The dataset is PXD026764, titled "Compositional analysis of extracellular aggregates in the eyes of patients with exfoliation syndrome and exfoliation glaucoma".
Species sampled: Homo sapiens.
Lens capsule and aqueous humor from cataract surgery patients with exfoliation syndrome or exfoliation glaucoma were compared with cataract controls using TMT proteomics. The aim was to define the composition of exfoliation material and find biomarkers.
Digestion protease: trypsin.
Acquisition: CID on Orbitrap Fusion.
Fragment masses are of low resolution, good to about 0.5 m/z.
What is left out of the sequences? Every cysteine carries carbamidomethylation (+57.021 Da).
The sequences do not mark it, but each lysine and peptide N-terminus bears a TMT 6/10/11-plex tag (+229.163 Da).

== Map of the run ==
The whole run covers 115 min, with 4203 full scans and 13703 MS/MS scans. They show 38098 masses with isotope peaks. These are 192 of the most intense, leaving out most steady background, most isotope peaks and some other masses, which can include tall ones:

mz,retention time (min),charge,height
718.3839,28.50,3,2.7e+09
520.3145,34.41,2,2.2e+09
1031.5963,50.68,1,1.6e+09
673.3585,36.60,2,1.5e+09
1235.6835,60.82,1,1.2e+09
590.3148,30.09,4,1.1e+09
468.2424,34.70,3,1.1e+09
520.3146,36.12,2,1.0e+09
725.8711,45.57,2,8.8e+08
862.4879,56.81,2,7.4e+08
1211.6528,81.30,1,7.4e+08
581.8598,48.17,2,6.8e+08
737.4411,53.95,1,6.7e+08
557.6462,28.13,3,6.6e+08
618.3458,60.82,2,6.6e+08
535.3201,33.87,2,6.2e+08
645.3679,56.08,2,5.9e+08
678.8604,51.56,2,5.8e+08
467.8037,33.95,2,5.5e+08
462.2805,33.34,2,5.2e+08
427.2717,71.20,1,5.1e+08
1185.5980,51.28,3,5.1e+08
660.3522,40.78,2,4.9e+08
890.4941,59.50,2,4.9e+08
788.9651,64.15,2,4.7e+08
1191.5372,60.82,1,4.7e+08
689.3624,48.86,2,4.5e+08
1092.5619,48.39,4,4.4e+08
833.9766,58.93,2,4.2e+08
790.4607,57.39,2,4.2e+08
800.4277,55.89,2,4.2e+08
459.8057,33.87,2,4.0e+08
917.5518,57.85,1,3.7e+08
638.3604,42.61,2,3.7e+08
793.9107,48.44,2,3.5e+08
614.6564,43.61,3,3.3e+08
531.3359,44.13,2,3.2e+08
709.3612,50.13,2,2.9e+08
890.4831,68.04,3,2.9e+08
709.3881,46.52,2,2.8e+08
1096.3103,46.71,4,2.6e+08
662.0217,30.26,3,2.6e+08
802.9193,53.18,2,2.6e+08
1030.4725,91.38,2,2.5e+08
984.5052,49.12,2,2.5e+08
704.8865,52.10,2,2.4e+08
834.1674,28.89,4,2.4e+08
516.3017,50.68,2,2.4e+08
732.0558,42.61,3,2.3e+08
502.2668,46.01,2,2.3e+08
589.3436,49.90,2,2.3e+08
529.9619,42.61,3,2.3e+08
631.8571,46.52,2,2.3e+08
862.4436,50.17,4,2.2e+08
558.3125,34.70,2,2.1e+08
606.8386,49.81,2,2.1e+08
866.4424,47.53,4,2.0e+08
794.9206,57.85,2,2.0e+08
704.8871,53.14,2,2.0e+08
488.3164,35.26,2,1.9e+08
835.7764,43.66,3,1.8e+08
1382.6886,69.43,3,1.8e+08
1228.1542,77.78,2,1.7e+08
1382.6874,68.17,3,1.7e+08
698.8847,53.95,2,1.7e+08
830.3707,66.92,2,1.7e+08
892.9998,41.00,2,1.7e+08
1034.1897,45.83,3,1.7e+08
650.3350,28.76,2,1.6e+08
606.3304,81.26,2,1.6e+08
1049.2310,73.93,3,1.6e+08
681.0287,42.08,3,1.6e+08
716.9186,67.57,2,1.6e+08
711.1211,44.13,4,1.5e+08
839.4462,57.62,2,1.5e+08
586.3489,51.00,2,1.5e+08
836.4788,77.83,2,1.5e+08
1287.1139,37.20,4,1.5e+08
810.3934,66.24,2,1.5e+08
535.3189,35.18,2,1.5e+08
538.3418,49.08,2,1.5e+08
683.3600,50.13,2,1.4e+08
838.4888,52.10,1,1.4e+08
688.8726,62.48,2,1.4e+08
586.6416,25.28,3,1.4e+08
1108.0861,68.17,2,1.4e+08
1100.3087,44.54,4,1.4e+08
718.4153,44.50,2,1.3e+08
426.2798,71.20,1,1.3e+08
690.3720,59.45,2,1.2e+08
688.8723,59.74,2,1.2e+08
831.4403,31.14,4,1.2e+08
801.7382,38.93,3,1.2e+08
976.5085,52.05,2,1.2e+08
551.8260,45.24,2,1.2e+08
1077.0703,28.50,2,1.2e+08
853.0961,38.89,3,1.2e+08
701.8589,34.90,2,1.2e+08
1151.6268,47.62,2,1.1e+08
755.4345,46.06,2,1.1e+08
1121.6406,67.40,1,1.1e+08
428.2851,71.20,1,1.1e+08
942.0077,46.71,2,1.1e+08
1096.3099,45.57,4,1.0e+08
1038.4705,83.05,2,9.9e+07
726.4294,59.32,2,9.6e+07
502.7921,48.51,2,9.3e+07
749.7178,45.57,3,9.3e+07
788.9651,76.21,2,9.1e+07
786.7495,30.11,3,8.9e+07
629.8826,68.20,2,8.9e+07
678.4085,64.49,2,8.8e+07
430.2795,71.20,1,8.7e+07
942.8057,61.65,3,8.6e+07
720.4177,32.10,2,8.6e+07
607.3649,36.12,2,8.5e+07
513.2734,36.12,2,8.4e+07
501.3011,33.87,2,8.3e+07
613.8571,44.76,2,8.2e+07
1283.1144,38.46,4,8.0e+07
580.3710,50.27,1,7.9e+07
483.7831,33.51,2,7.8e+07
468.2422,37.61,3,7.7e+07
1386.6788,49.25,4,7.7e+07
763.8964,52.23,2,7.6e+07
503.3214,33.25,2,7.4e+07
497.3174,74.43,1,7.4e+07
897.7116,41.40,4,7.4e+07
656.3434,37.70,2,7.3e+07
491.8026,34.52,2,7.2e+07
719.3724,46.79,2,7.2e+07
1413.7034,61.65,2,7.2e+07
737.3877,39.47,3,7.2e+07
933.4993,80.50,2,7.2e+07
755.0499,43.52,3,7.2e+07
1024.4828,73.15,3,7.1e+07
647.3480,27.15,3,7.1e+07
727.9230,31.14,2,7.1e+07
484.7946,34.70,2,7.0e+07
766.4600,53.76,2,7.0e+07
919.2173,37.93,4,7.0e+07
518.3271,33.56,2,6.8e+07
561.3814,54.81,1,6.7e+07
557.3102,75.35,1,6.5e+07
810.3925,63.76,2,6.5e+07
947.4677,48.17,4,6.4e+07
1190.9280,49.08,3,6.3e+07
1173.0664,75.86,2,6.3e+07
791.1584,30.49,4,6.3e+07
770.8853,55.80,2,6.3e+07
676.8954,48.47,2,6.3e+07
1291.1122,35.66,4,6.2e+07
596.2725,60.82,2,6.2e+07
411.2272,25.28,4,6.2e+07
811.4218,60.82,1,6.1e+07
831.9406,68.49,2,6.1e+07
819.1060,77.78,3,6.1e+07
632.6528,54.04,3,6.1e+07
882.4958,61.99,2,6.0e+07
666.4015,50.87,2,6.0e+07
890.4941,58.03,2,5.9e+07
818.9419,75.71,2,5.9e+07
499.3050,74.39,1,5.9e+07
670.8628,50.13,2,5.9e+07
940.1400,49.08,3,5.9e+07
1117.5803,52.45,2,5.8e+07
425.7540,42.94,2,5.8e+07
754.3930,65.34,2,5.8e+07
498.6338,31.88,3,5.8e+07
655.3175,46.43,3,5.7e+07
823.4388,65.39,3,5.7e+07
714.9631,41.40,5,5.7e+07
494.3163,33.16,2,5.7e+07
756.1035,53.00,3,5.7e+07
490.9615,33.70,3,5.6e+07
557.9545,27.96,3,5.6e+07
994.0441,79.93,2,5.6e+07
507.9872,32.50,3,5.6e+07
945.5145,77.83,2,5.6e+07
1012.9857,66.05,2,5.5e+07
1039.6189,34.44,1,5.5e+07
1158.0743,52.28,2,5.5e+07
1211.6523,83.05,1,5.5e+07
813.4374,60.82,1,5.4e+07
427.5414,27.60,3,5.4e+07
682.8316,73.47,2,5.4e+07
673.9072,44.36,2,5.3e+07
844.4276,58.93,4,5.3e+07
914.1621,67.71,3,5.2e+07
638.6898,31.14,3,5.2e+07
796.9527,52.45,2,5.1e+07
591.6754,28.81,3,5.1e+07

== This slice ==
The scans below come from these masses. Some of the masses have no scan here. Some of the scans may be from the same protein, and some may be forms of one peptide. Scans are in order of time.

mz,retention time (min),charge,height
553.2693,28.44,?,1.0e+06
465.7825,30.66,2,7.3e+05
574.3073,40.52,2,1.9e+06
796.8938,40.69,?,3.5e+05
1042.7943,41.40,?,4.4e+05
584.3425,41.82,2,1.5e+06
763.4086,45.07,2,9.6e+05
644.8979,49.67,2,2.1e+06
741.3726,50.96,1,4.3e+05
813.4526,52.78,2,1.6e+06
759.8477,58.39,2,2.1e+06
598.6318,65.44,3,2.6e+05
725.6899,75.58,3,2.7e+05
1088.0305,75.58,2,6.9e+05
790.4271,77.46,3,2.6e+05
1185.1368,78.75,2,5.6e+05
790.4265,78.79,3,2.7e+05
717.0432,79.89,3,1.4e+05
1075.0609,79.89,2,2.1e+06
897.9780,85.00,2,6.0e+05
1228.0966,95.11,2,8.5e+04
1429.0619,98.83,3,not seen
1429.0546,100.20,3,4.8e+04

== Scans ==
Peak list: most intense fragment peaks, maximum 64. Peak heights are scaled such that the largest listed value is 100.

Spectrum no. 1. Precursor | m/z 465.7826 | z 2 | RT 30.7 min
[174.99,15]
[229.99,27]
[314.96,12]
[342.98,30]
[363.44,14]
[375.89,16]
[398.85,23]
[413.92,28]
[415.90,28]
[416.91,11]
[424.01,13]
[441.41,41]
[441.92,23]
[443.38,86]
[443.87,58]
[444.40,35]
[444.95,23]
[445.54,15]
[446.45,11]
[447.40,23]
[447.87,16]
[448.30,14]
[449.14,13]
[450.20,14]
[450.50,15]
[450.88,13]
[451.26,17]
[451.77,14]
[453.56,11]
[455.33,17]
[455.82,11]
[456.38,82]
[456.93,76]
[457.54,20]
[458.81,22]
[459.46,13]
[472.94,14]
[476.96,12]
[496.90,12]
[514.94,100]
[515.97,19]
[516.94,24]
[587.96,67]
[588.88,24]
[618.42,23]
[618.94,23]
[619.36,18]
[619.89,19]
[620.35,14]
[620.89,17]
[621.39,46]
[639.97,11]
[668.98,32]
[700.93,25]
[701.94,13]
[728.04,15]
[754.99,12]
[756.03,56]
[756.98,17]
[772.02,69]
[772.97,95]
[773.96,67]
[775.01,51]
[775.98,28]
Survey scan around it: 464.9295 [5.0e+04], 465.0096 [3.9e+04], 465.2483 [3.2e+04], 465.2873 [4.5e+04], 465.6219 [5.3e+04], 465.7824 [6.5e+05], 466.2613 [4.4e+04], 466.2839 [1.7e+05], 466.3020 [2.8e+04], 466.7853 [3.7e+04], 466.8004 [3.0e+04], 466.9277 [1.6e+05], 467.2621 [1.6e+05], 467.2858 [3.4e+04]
Explained peaks: 314.96: a1, 342.98: b1, 398.85: y4-NH3, 413.92: b2, 415.90: y4, 416.91: y4 M+1, 456.38: p-H2O++, 514.94: b3, 515.97: b3 M+1, 516.94: y5, 587.96: y6, 588.88: y6 M+1, 668.98: b5, 756.03: b6, 756.98: b6 M+1
Top candidate: LATPGSR, good
Source protein: Nidogen-1 (NID1, P14543) (or a close relative)

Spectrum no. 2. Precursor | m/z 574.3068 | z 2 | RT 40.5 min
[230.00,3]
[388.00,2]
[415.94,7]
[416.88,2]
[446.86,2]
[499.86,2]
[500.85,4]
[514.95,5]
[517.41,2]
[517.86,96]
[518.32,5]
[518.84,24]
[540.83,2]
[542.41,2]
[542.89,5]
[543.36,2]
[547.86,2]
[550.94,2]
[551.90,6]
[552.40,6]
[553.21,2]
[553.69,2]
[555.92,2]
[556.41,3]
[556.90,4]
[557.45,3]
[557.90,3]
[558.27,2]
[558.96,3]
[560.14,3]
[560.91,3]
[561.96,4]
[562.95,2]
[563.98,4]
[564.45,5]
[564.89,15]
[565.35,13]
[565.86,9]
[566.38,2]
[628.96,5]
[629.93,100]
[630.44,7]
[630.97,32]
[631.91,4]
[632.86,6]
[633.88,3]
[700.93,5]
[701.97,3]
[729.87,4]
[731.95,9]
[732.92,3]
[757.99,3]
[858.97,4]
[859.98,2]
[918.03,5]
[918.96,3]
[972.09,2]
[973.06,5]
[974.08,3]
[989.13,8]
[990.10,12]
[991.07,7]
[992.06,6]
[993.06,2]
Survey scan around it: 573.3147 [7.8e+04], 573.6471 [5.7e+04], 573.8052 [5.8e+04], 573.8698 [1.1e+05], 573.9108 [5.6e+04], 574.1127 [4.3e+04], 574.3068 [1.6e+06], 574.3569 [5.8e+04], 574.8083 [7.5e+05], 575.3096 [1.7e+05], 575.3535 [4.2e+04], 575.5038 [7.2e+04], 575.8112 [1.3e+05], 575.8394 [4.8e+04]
Explained peaks: 415.94: b1, 416.88: b1 M+1, 499.86: y5-H2O, 500.85: y5-NH3, 514.95: b2, 517.86: y5, 564.89: p-H2O++, 629.93: b3, 632.86: y6, 633.88: y6 M+1, 700.93: b4, 701.97: b4 M+1, 731.95: y7, 732.92: y7 M+1, 757.99: b5, 858.97: b6, 859.98: b6 M+1, 973.06: b7, 974.08: b7 M+1
Top candidate: WVDAGTNR, fair
Source protein: Nidogen-1 (NID1, P14543), if the peptide is right

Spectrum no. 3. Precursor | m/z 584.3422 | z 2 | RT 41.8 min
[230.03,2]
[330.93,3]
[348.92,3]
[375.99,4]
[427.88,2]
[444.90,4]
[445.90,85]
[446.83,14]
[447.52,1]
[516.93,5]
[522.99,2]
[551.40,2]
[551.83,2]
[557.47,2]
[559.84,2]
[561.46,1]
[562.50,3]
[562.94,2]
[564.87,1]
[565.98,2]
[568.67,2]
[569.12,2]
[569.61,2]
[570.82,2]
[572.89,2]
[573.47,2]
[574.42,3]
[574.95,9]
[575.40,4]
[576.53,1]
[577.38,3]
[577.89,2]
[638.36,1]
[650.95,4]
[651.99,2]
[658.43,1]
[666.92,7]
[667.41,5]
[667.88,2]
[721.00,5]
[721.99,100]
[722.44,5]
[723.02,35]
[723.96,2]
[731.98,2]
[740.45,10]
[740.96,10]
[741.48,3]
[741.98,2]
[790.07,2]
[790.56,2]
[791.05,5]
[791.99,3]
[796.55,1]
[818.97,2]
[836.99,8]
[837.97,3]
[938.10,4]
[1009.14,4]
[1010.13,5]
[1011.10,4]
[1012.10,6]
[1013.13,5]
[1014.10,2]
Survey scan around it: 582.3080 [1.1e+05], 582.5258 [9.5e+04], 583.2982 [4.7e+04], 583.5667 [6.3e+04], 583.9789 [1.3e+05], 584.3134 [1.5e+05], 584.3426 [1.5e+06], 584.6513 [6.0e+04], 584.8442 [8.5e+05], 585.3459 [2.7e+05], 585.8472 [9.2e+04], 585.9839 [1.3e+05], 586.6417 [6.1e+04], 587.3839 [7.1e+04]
Explained peaks: 330.93: b1, 375.99: y1, 445.90: b2, 446.83: b2 M+1, 516.93: b3, 574.95: p-H2O++, 650.95: y4, 721.99: y5, 836.99: y6, 837.97: y6 M+1
Top candidate: TN[Deamidated]AAGFK, good
Source protein: Proprotein convertase subtilisin/kexin type 5 (PCSK5, Q92824)

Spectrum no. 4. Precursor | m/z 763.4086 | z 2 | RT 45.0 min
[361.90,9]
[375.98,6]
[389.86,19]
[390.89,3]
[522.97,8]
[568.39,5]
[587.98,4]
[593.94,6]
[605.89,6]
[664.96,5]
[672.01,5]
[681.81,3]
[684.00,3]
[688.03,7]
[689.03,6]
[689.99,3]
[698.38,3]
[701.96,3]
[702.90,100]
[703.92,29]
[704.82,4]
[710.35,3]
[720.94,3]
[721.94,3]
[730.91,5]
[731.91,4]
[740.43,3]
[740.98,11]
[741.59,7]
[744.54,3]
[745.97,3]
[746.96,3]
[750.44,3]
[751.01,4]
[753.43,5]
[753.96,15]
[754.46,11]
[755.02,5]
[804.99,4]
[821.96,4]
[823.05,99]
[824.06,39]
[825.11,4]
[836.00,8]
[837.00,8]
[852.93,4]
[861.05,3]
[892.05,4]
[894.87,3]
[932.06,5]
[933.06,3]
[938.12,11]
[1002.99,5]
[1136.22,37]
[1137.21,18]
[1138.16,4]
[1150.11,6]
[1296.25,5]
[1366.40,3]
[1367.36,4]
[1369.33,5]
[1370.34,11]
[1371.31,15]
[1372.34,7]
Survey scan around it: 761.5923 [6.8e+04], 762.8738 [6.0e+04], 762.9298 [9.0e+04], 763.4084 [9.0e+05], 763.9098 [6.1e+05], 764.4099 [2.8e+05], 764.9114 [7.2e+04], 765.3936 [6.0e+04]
Explained peaks: 361.90: a1, 375.98: y1, 389.86: b1, 390.89: b1 M+1, 522.97: y2, 587.98: b3, 593.94: y3, 664.96: y4, 702.90: b4, 703.92: b4 M+1, 753.96: p-H2O++, 823.05: y6, 824.06: y6 M+1, 861.05: b6, 932.06: b7, 933.06: b7 M+1, 938.12: y7, 1002.99: b8, 1136.22: y9, 1137.21: y9 M+1, 1150.11: b9
Top candidate: CPTDGTAAFK, good
Source protein: Latent-transforming growth factor beta-binding protein 3 (LTBP3, Q9NS15)

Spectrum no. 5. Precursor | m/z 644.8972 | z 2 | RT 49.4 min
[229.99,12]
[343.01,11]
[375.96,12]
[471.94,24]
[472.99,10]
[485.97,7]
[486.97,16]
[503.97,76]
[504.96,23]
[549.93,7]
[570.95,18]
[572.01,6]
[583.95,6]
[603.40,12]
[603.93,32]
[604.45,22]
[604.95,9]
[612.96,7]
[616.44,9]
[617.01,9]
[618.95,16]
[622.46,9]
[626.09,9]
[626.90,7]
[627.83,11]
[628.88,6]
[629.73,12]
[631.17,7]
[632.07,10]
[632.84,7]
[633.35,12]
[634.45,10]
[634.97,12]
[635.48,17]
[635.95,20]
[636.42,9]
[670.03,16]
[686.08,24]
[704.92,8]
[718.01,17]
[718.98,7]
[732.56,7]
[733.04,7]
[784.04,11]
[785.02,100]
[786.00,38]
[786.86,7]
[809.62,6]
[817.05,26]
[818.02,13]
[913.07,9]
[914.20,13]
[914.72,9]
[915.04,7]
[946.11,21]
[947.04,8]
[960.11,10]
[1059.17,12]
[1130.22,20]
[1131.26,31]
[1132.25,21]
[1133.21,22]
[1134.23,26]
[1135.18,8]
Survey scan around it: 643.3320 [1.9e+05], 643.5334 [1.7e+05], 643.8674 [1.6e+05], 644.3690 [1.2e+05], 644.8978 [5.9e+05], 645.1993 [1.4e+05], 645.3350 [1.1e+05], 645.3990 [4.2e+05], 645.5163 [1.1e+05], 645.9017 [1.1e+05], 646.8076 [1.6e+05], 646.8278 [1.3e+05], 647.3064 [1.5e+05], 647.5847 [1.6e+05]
Explained peaks: 343.01: b1, 375.96: y1, 471.94: b2, 472.99: b2 M+1, 485.97: y2-H2O, 486.97: y2-NH3, 503.97: y2, 504.96: y2 M+1, 570.95: b3, 572.01: b3 M+1, 618.95: y3, 635.48: p-H2O++, 670.03: b4, 718.01: y4, 718.98: y4 M+1, 785.02: b5, 786.00: b5 M+1, 817.05: y5, 818.02: y5 M+1, 913.07: b6, 946.11: y6, 947.04: y6 M+1
Top candidate: LEVVDQK, good
Source protein: Growth/differentiation factor 10 (GDF10, P55107)

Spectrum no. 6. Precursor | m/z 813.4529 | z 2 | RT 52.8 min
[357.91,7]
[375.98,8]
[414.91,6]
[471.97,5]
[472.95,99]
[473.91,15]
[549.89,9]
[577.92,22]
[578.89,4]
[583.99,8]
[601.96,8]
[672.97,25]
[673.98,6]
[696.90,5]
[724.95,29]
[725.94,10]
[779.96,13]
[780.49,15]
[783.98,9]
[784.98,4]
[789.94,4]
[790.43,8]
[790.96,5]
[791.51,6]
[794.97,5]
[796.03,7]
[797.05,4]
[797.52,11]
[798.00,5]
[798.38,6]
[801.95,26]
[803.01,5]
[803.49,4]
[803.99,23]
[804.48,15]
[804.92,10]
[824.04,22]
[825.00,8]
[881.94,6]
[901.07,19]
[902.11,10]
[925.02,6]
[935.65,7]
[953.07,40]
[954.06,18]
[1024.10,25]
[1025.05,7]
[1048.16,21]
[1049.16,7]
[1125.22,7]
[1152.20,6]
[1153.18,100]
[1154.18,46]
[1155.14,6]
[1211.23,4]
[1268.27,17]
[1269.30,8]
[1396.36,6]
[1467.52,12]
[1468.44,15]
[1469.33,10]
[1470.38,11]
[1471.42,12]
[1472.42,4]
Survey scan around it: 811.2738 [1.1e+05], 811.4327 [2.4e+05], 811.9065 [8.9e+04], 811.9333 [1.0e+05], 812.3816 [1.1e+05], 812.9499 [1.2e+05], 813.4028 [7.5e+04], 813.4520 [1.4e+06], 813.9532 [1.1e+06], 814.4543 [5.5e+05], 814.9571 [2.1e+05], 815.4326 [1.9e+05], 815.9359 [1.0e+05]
Explained peaks: 375.98: y1, 414.91: b2, 472.95: y2, 473.91: y2 M+1, 549.89: a3, 577.92: b3, 578.89: b3 M+1, 583.99: y3-H2O, 601.96: y3, 672.97: y4, 673.98: y4 M+1, 696.90: a4, 724.95: b4, 725.94: b4 M+1, 783.98: y5-H2O, 796.03: a5, 801.95: y5, 803.01: y5 M+1, 803.99: p-H2O++, 824.04: b5, 825.00: b5 M+1, 901.07: y6, 902.11: y6 M+1, 925.02: a6, 953.07: b6, 954.06: b6 M+1, 1024.10: b7, 1025.05: b7 M+1, 1048.16: y7, 1049.16: y7 M+1, 1125.22: a8, 1153.18: b8, 1154.18: b8 M+1, 1211.23: y8, 1268.27: y9, 1269.30: y9 M+1
Top candidate: QGYFVEAQ[Deamidated]PK, firm
Source protein: Serum amyloid P-component (APCS, P02743)

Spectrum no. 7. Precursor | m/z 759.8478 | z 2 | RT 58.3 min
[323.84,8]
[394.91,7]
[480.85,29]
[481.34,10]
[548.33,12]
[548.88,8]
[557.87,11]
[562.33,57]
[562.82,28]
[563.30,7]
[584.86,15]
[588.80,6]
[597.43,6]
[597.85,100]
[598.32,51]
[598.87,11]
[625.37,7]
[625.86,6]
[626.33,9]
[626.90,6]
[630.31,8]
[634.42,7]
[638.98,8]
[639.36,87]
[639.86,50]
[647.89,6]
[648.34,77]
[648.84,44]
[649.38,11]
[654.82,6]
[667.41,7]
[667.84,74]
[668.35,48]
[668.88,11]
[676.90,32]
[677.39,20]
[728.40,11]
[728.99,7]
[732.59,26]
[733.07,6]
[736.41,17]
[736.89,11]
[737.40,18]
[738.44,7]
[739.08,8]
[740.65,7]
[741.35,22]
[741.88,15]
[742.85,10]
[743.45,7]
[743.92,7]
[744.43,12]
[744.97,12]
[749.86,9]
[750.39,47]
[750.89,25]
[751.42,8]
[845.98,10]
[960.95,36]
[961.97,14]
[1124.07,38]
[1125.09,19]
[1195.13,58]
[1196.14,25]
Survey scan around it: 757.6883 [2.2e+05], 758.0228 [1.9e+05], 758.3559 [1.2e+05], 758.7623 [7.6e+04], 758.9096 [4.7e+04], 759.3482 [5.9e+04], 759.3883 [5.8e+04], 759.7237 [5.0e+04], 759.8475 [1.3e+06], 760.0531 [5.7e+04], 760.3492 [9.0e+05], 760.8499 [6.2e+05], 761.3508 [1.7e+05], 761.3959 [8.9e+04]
Explained peaks: 323.84: y3, 394.91: y4, 557.87: y5, 584.86: b3, 654.82: y6-H2O, 676.90: b10++, 744.97: b4, 750.39: p-H2O++, 845.98: b5, 960.95: b6, 961.97: b6 M+1, 1124.07: b7, 1125.09: b7 M+1, 1195.13: b8, 1196.14: b8 M+1
Top candidate: HAFCTDYATGF, firm
Source protein: Nidogen-2 (NID2, Q14112)

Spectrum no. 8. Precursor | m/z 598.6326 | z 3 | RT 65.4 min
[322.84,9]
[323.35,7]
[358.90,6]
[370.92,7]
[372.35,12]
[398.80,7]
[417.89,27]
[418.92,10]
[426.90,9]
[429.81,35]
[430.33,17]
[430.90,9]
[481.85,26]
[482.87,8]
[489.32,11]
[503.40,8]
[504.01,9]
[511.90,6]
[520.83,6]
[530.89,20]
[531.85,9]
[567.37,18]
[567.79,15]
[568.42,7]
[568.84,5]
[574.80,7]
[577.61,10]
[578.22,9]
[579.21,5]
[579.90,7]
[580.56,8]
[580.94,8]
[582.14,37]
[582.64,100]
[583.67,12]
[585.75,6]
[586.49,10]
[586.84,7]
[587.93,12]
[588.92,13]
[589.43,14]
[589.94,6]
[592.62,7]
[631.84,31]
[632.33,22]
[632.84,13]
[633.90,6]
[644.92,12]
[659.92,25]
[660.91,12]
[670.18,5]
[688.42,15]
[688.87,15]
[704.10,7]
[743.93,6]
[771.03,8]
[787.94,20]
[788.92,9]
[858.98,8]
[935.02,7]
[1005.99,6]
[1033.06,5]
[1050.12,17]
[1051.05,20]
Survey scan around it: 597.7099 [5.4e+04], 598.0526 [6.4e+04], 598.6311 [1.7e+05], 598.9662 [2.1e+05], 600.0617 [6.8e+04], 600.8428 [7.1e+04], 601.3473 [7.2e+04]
Explained peaks: 322.84: b3++, 372.35: b4++, 417.89: y3, 418.92: y3 M+1, 429.81: b5++, 481.85: b2, 482.87: b2 M+1, 503.40: b6++, 530.89: y4, 531.85: y4 M+1, 567.37: b7++, 631.84: b8++, 644.92: b3, 659.92: y5, 660.91: y5 M+1, 688.87: b9++, 743.93: b4, 771.03: y6-NH3, 787.94: y6, 788.92: y6 M+1, 858.98: b5, 935.02: y7, 1005.99: b6, 1050.12: y8
Top candidate: DHYVDFQELGWR, firm
Source protein: Inhibin beta E chain (INHBE, P58166)

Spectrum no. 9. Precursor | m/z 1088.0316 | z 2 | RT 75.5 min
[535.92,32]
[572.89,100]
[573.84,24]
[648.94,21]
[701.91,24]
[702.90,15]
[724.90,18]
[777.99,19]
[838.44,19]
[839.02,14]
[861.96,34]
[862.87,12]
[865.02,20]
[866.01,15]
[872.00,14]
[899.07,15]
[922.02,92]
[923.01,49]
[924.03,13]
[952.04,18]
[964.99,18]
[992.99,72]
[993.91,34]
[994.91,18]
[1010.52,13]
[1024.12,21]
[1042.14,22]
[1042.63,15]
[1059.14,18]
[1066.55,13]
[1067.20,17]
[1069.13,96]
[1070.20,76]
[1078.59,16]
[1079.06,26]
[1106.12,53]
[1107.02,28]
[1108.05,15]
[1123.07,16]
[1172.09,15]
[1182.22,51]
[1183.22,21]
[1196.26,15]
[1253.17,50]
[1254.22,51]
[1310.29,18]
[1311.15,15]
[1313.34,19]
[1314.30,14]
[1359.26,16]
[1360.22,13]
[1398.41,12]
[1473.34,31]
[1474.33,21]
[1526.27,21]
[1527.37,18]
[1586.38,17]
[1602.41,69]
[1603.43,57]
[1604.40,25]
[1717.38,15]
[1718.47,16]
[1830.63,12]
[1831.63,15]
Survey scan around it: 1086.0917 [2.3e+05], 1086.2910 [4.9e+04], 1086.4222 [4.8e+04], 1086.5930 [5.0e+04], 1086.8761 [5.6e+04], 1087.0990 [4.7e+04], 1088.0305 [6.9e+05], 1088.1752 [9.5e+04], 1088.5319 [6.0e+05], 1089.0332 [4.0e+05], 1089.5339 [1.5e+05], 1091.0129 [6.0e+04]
Explained peaks: 535.92: y2, 572.89: b3, 573.84: b3 M+1, 648.94: y3, 701.91: b4, 702.90: b4 M+1, 777.99: y4, 861.96: b5, 862.87: b5 M+1, 865.02: y5, 922.02: y6, 923.01: y6 M+1, 964.99: a6, 992.99: b6, 993.91: b6 M+1, 1069.13: y7, 1070.20: y7 M+1, 1078.59: p-H2O++, 1106.12: b7, 1107.02: b7 M+1, 1182.22: y8, 1183.22: y8 M+1, 1253.17: b8, 1310.29: b9, 1311.15: b9 M+1, 1313.34: y9, 1314.30: y9 M+1, 1473.34: y10, 1474.33: y10 M+1, 1526.27: b11, 1527.37: b11 M+1, 1602.41: y11, 1603.43: y11 M+1, 1717.38: y12, 1718.47: y12 M+1
Top candidate: DIDECMLFGSEICK, firm
Source protein: Latent-transforming growth factor beta-binding protein 3 (LTBP3, Q9NS15)

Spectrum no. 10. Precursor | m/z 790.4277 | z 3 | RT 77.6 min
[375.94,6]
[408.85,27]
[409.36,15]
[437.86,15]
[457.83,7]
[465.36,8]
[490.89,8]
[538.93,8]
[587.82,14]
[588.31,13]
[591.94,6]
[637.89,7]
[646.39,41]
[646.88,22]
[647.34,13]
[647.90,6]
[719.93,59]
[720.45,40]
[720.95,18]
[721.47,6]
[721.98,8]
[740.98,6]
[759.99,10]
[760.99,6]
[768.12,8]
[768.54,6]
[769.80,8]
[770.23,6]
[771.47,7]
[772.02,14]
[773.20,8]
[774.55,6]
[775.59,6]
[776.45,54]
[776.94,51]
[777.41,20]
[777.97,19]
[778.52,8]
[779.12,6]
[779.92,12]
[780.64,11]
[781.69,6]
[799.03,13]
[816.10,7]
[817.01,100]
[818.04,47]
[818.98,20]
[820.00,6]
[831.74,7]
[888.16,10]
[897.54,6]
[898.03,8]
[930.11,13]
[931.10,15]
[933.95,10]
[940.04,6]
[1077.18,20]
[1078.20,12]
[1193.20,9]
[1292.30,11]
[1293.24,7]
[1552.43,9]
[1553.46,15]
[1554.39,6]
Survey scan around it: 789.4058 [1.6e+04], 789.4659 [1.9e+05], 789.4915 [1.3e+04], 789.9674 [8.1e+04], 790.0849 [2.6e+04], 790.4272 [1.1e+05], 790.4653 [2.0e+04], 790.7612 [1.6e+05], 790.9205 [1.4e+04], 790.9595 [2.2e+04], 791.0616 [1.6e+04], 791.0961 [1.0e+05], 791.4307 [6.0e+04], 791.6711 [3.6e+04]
Explained peaks: 375.94: y1, 408.85: y5++, 465.36: y6++, 490.89: y2, 538.93: y7++, 591.94: y3, 646.39: b10++, 720.45: b11++, 776.45: b12++, 799.03: y5-H2O, 816.10: b13-H2O++, 817.01: y5, 818.04: y5 M+1, 930.11: y6, 1077.18: y7, 1078.20: y7 M+1, 1193.20: b9, 1292.30: b10, 1293.24: b10 M+1, 1552.43: b12
Top candidate: AQ[Deamidated]GFTEDTIVFLPQTDK, fair; alternatively AQGFTEDTIVFLPQ[Deamidated]TDK, speculative
Same sequence; the site is what is uncertain.
Source protein: Prostaglandin-H2 D-isomerase (PTGDS, P41222)

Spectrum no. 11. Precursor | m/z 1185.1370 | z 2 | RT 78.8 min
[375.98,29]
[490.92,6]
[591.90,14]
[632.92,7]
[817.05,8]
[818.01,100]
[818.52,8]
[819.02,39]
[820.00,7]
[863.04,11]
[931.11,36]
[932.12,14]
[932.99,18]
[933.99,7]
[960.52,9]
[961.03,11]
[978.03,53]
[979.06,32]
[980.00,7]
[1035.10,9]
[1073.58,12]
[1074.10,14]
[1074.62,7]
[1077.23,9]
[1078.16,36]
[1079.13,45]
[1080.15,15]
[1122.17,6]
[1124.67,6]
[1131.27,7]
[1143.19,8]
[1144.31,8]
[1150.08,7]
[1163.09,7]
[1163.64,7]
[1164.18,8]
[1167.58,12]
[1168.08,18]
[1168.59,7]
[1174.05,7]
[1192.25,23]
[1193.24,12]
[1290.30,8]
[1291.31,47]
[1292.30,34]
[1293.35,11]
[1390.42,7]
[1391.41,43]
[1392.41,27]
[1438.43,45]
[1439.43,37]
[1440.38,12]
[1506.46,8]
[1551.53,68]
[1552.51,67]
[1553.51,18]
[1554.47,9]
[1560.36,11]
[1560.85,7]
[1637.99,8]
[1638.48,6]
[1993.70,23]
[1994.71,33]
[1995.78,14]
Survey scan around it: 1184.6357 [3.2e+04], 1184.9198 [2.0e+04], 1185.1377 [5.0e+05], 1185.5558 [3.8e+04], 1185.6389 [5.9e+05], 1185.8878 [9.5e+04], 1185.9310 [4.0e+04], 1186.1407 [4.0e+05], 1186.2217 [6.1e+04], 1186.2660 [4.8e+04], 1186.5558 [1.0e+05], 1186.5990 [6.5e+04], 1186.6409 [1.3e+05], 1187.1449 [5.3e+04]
Explained peaks: 375.98: y1, 490.92: y2, 591.90: y3, 632.92: b4, 818.01: y5, 863.04: b6, 931.11: y6, 932.12: y6 M+1, 961.03: b7-NH3, 978.03: b7, 979.06: b7 M+1, 1035.10: y16++, 1078.16: y7, 1079.13: b8, 1080.15: b8 M+1, 1192.25: b9, 1193.24: b9 M+1, 1290.30: y9, 1291.31: b10, 1292.30: b10 M+1, 1391.41: y10, 1392.41: y10 M+1, 1438.43: b11, 1439.43: b11 M+1, 1506.46: y11, 1551.53: b12, 1552.51: b12 M+1, 1993.70: b16, 1994.71: b16 M+1
Top candidate: AQGFTEDTIVFLPQ[Deamidated]TDK, good
Source protein: Prostaglandin-H2 D-isomerase (PTGDS, P41222)

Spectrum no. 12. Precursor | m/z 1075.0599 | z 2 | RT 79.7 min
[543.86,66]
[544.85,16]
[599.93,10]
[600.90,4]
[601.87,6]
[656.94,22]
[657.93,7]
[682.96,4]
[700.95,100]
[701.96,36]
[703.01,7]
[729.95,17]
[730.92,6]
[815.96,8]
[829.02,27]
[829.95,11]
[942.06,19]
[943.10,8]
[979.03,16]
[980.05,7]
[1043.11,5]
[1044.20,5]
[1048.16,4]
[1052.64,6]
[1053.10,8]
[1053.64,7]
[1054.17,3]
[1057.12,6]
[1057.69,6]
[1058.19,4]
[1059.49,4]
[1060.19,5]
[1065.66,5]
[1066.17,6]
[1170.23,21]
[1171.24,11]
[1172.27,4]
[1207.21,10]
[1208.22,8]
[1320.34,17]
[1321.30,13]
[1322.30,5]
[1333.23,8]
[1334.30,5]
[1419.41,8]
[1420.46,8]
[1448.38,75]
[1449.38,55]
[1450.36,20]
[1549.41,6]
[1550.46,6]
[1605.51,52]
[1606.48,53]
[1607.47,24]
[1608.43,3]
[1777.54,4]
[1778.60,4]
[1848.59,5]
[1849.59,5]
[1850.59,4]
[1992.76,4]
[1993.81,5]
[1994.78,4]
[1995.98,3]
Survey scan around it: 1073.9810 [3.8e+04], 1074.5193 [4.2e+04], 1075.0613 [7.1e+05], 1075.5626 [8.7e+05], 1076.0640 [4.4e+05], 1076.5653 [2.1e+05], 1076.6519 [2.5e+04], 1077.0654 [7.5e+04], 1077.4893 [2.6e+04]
Explained peaks: 543.86: b4, 544.85: b4 M+1, 599.93: y5, 600.90: y5 M+1, 682.96: y6-H2O, 700.95: y6, 701.96: y6 M+1, 729.95: b5, 730.92: b5 M+1, 815.96: y7, 829.02: b6, 829.95: b6 M+1, 942.06: b7, 943.10: b7 M+1, 979.03: y8, 980.05: y8 M+1, 1043.11: a8, 1053.10: b8-H2O, 1060.19: y9-H2O, 1065.66: p-H2O++, 1170.23: b9, 1171.24: b9 M+1, 1207.21: y10, 1208.22: y10 M+1, 1320.34: y11, 1321.30: y11 M+1, 1333.23: b10, 1334.30: b10 M+1, 1419.41: y12, 1448.38: b11, 1449.38: b11 M+1, 1549.41: b12, 1550.46: b12 M+1, 1605.51: y13, 1606.48: y13 M+1, 1777.54: y15, 1778.60: y15 M+1, 1848.59: y16, 1849.59: y16 M+1
Top candidate: AAGDWVLEVYDTPSQLR, firm
Source protein: Proprotein convertase subtilisin/kexin type 5 (PCSK5, Q92824)

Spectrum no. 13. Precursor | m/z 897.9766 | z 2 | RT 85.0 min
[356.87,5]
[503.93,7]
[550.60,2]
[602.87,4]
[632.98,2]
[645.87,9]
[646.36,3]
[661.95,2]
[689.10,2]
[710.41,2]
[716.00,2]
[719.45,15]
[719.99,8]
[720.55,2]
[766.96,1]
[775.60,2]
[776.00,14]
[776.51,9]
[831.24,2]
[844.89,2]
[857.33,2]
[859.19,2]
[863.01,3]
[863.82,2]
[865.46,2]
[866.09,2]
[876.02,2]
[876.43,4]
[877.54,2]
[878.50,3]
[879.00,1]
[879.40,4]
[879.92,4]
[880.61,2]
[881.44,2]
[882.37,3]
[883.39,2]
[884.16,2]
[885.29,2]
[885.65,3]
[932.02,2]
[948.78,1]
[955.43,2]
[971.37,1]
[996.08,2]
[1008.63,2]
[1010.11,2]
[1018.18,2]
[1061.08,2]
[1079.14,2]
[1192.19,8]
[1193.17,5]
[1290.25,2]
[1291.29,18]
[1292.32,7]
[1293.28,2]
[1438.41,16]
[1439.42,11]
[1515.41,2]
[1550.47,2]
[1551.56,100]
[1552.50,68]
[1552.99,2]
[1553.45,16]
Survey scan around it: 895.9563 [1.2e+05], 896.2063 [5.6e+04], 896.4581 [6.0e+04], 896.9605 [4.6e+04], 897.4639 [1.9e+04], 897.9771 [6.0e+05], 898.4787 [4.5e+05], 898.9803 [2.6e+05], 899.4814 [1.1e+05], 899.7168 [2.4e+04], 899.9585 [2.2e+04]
Compared with scan 11, the neutral mass is about 574.32 Da lighter. Shared peaks include scan 11's b6, b8, b9, b10, b11 and b12. Moved by the same mass: that scan's y6 to 356.87 (y3 here), y7 to 503.93 (y4 here).
Explained peaks: 356.87: y3, 503.93: y4, 602.87: y5, 863.01: b6, 863.82: b6 M+1, 1079.14: b8, 1192.19: b9, 1193.17: b9 M+1, 1291.29: b10, 1438.41: b11, 1439.42: b11 M+1, 1551.56: b12, 1552.50: b12 M+1
Top candidate: AQGFTEDTIVFLPQ, firm
Source protein: Prostaglandin-H2 D-isomerase (PTGDS, P41222)

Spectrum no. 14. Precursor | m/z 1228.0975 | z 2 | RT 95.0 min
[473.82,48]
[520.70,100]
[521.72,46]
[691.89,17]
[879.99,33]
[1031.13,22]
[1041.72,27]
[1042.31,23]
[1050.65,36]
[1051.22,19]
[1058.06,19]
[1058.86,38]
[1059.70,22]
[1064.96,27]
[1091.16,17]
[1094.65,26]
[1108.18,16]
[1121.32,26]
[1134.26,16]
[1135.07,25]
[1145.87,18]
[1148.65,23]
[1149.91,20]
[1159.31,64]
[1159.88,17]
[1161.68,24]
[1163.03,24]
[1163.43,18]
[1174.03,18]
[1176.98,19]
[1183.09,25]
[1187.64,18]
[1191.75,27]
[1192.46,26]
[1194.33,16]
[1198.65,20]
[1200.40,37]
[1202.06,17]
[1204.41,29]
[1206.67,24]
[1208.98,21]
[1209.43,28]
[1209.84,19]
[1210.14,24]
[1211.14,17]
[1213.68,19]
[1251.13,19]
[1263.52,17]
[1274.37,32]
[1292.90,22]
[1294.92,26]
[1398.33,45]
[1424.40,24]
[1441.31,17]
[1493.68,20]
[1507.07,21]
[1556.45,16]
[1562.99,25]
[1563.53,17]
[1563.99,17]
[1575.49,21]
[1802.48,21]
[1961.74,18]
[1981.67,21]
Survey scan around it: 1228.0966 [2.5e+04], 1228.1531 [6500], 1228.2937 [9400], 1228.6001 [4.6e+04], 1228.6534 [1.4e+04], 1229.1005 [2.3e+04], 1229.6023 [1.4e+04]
Explained peaks: none made
Top candidate: unidentified

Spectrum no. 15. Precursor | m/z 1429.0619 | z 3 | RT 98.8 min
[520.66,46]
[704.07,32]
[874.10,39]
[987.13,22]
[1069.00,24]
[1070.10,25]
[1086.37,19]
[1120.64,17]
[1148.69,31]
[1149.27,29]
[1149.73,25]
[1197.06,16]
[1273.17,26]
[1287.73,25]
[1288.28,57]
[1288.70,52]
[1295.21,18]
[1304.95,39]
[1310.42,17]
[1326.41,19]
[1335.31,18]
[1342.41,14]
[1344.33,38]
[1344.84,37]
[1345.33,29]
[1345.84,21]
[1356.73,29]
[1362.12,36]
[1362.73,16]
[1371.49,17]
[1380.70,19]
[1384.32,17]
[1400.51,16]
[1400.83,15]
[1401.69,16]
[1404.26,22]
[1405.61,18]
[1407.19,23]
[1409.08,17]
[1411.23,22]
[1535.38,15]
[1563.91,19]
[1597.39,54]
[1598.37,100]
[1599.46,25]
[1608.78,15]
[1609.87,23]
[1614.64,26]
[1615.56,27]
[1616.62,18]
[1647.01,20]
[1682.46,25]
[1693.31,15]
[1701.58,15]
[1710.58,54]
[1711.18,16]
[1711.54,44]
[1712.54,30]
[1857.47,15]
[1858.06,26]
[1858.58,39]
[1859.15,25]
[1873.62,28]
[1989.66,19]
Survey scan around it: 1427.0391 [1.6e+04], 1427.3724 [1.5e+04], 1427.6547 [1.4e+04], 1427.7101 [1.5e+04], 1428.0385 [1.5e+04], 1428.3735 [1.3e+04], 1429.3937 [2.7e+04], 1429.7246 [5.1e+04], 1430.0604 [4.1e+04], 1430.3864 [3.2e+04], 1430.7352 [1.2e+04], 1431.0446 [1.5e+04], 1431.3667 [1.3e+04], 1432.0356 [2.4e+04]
Explained peaks: 704.07: y4, 874.10: y6, 1069.00: b7, 1086.37: y8, 1120.64: y20++, 1148.69: y21++, 1197.06: b8, 1287.73: y23++, 1344.33: y24++, 1400.51: y25++, 1597.39: b12, 1682.46: a13, 1710.58: b13
Top candidate: DSDMDYIQTDAIINYGNSGGPLVN[Deamidated]LDGEVIGINTLK with an M+1 precursor, speculative; alternatively DSDMDYIQTDAIIN[Deamidated]YGNSGGPLVNLDGEVIGINTLK with an M+1 precursor, speculative
Source protein: Serine protease HTRA3 (HTRA3, P83110), if the peptide is right

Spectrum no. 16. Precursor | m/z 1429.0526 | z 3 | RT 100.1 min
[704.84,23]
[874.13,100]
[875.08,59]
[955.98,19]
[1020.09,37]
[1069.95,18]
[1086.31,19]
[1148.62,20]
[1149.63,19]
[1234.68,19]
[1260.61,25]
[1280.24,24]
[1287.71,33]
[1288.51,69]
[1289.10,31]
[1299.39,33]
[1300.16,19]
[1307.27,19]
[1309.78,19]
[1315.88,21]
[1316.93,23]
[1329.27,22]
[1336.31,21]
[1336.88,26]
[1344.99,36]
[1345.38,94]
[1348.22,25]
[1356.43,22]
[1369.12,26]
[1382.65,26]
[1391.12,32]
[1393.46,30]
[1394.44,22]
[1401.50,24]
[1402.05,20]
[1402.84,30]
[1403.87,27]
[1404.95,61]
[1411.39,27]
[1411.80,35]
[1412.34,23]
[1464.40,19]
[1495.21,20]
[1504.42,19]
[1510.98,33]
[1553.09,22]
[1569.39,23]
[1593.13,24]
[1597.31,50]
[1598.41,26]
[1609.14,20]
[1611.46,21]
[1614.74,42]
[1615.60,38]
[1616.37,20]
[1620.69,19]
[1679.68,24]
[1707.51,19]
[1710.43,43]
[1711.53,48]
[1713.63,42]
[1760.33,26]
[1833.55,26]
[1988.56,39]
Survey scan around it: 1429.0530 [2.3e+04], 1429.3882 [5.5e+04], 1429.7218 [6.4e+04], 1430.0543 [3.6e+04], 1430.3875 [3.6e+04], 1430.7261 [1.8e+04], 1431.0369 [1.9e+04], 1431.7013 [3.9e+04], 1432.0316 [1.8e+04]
Explained peaks: none made
Top candidate: unknown

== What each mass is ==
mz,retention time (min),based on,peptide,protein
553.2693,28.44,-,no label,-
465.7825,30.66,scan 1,LATPGSR,NID1 (or a close relative)
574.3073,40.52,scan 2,WVDAGTNR (uncertain),"NID1, if the peptide is right"
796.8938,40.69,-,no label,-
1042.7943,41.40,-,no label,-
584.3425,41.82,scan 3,TN[Deamidated]AAGFK,PCSK5
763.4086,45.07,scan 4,CPTDGTAAFK,LTBP3
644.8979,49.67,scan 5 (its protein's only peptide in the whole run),LEVVDQK,GDF10 (rests on one peptide)
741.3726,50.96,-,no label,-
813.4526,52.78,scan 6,QGYFVEAQ[Deamidated]PK,APCS
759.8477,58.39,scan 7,HAFCTDYATGF,NID2
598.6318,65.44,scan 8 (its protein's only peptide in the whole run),DHYVDFQELGWR,INHBE (rests on one peptide)
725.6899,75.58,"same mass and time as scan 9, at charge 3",DIDECMLFGSEICK,LTBP3
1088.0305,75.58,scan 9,DIDECMLFGSEICK,LTBP3
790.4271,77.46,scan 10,AQ[Deamidated]GFTEDTIVFLPQTDK (site uncertain),PTGDS
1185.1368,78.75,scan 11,AQGFTEDTIVFLPQ[Deamidated]TDK,PTGDS
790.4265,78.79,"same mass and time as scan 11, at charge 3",AQGFTEDTIVFLPQ[Deamidated]TDK,PTGDS
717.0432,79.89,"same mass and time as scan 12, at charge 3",AAGDWVLEVYDTPSQLR,PCSK5
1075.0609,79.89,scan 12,AAGDWVLEVYDTPSQLR,PCSK5
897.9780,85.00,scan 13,AQGFTEDTIVFLPQ,PTGDS
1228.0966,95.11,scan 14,no label,-
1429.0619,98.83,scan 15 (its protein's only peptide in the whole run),DSDMDYIQTDAIINYGNSGGPLVN[Deamidated]LDGEVIGINTLK with an M+1 precursor (only a guess),"HTRA3, if the peptide is right (rests on one peptide)"
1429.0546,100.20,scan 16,no label,-

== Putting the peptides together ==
- Scans 3 and 12: 2 peptides of Proprotein convertase subtilisin/kexin type 5 (PCSK5, Q92824). These scans cover residues 431-437 and 564-580 of its 1860 residues.
- Scans 4 and 9: 2 peptides of Latent-transforming growth factor beta-binding protein 3 (LTBP3, Q9NS15). These scans cover residues 443-452 and 993-1006 of its 1303 residues.
- Scans 10, 11 and 13: 2 peptides of Prostaglandin-H2 D-isomerase (PTGDS, P41222). These scans cover residues 169-185 of its 190 residues.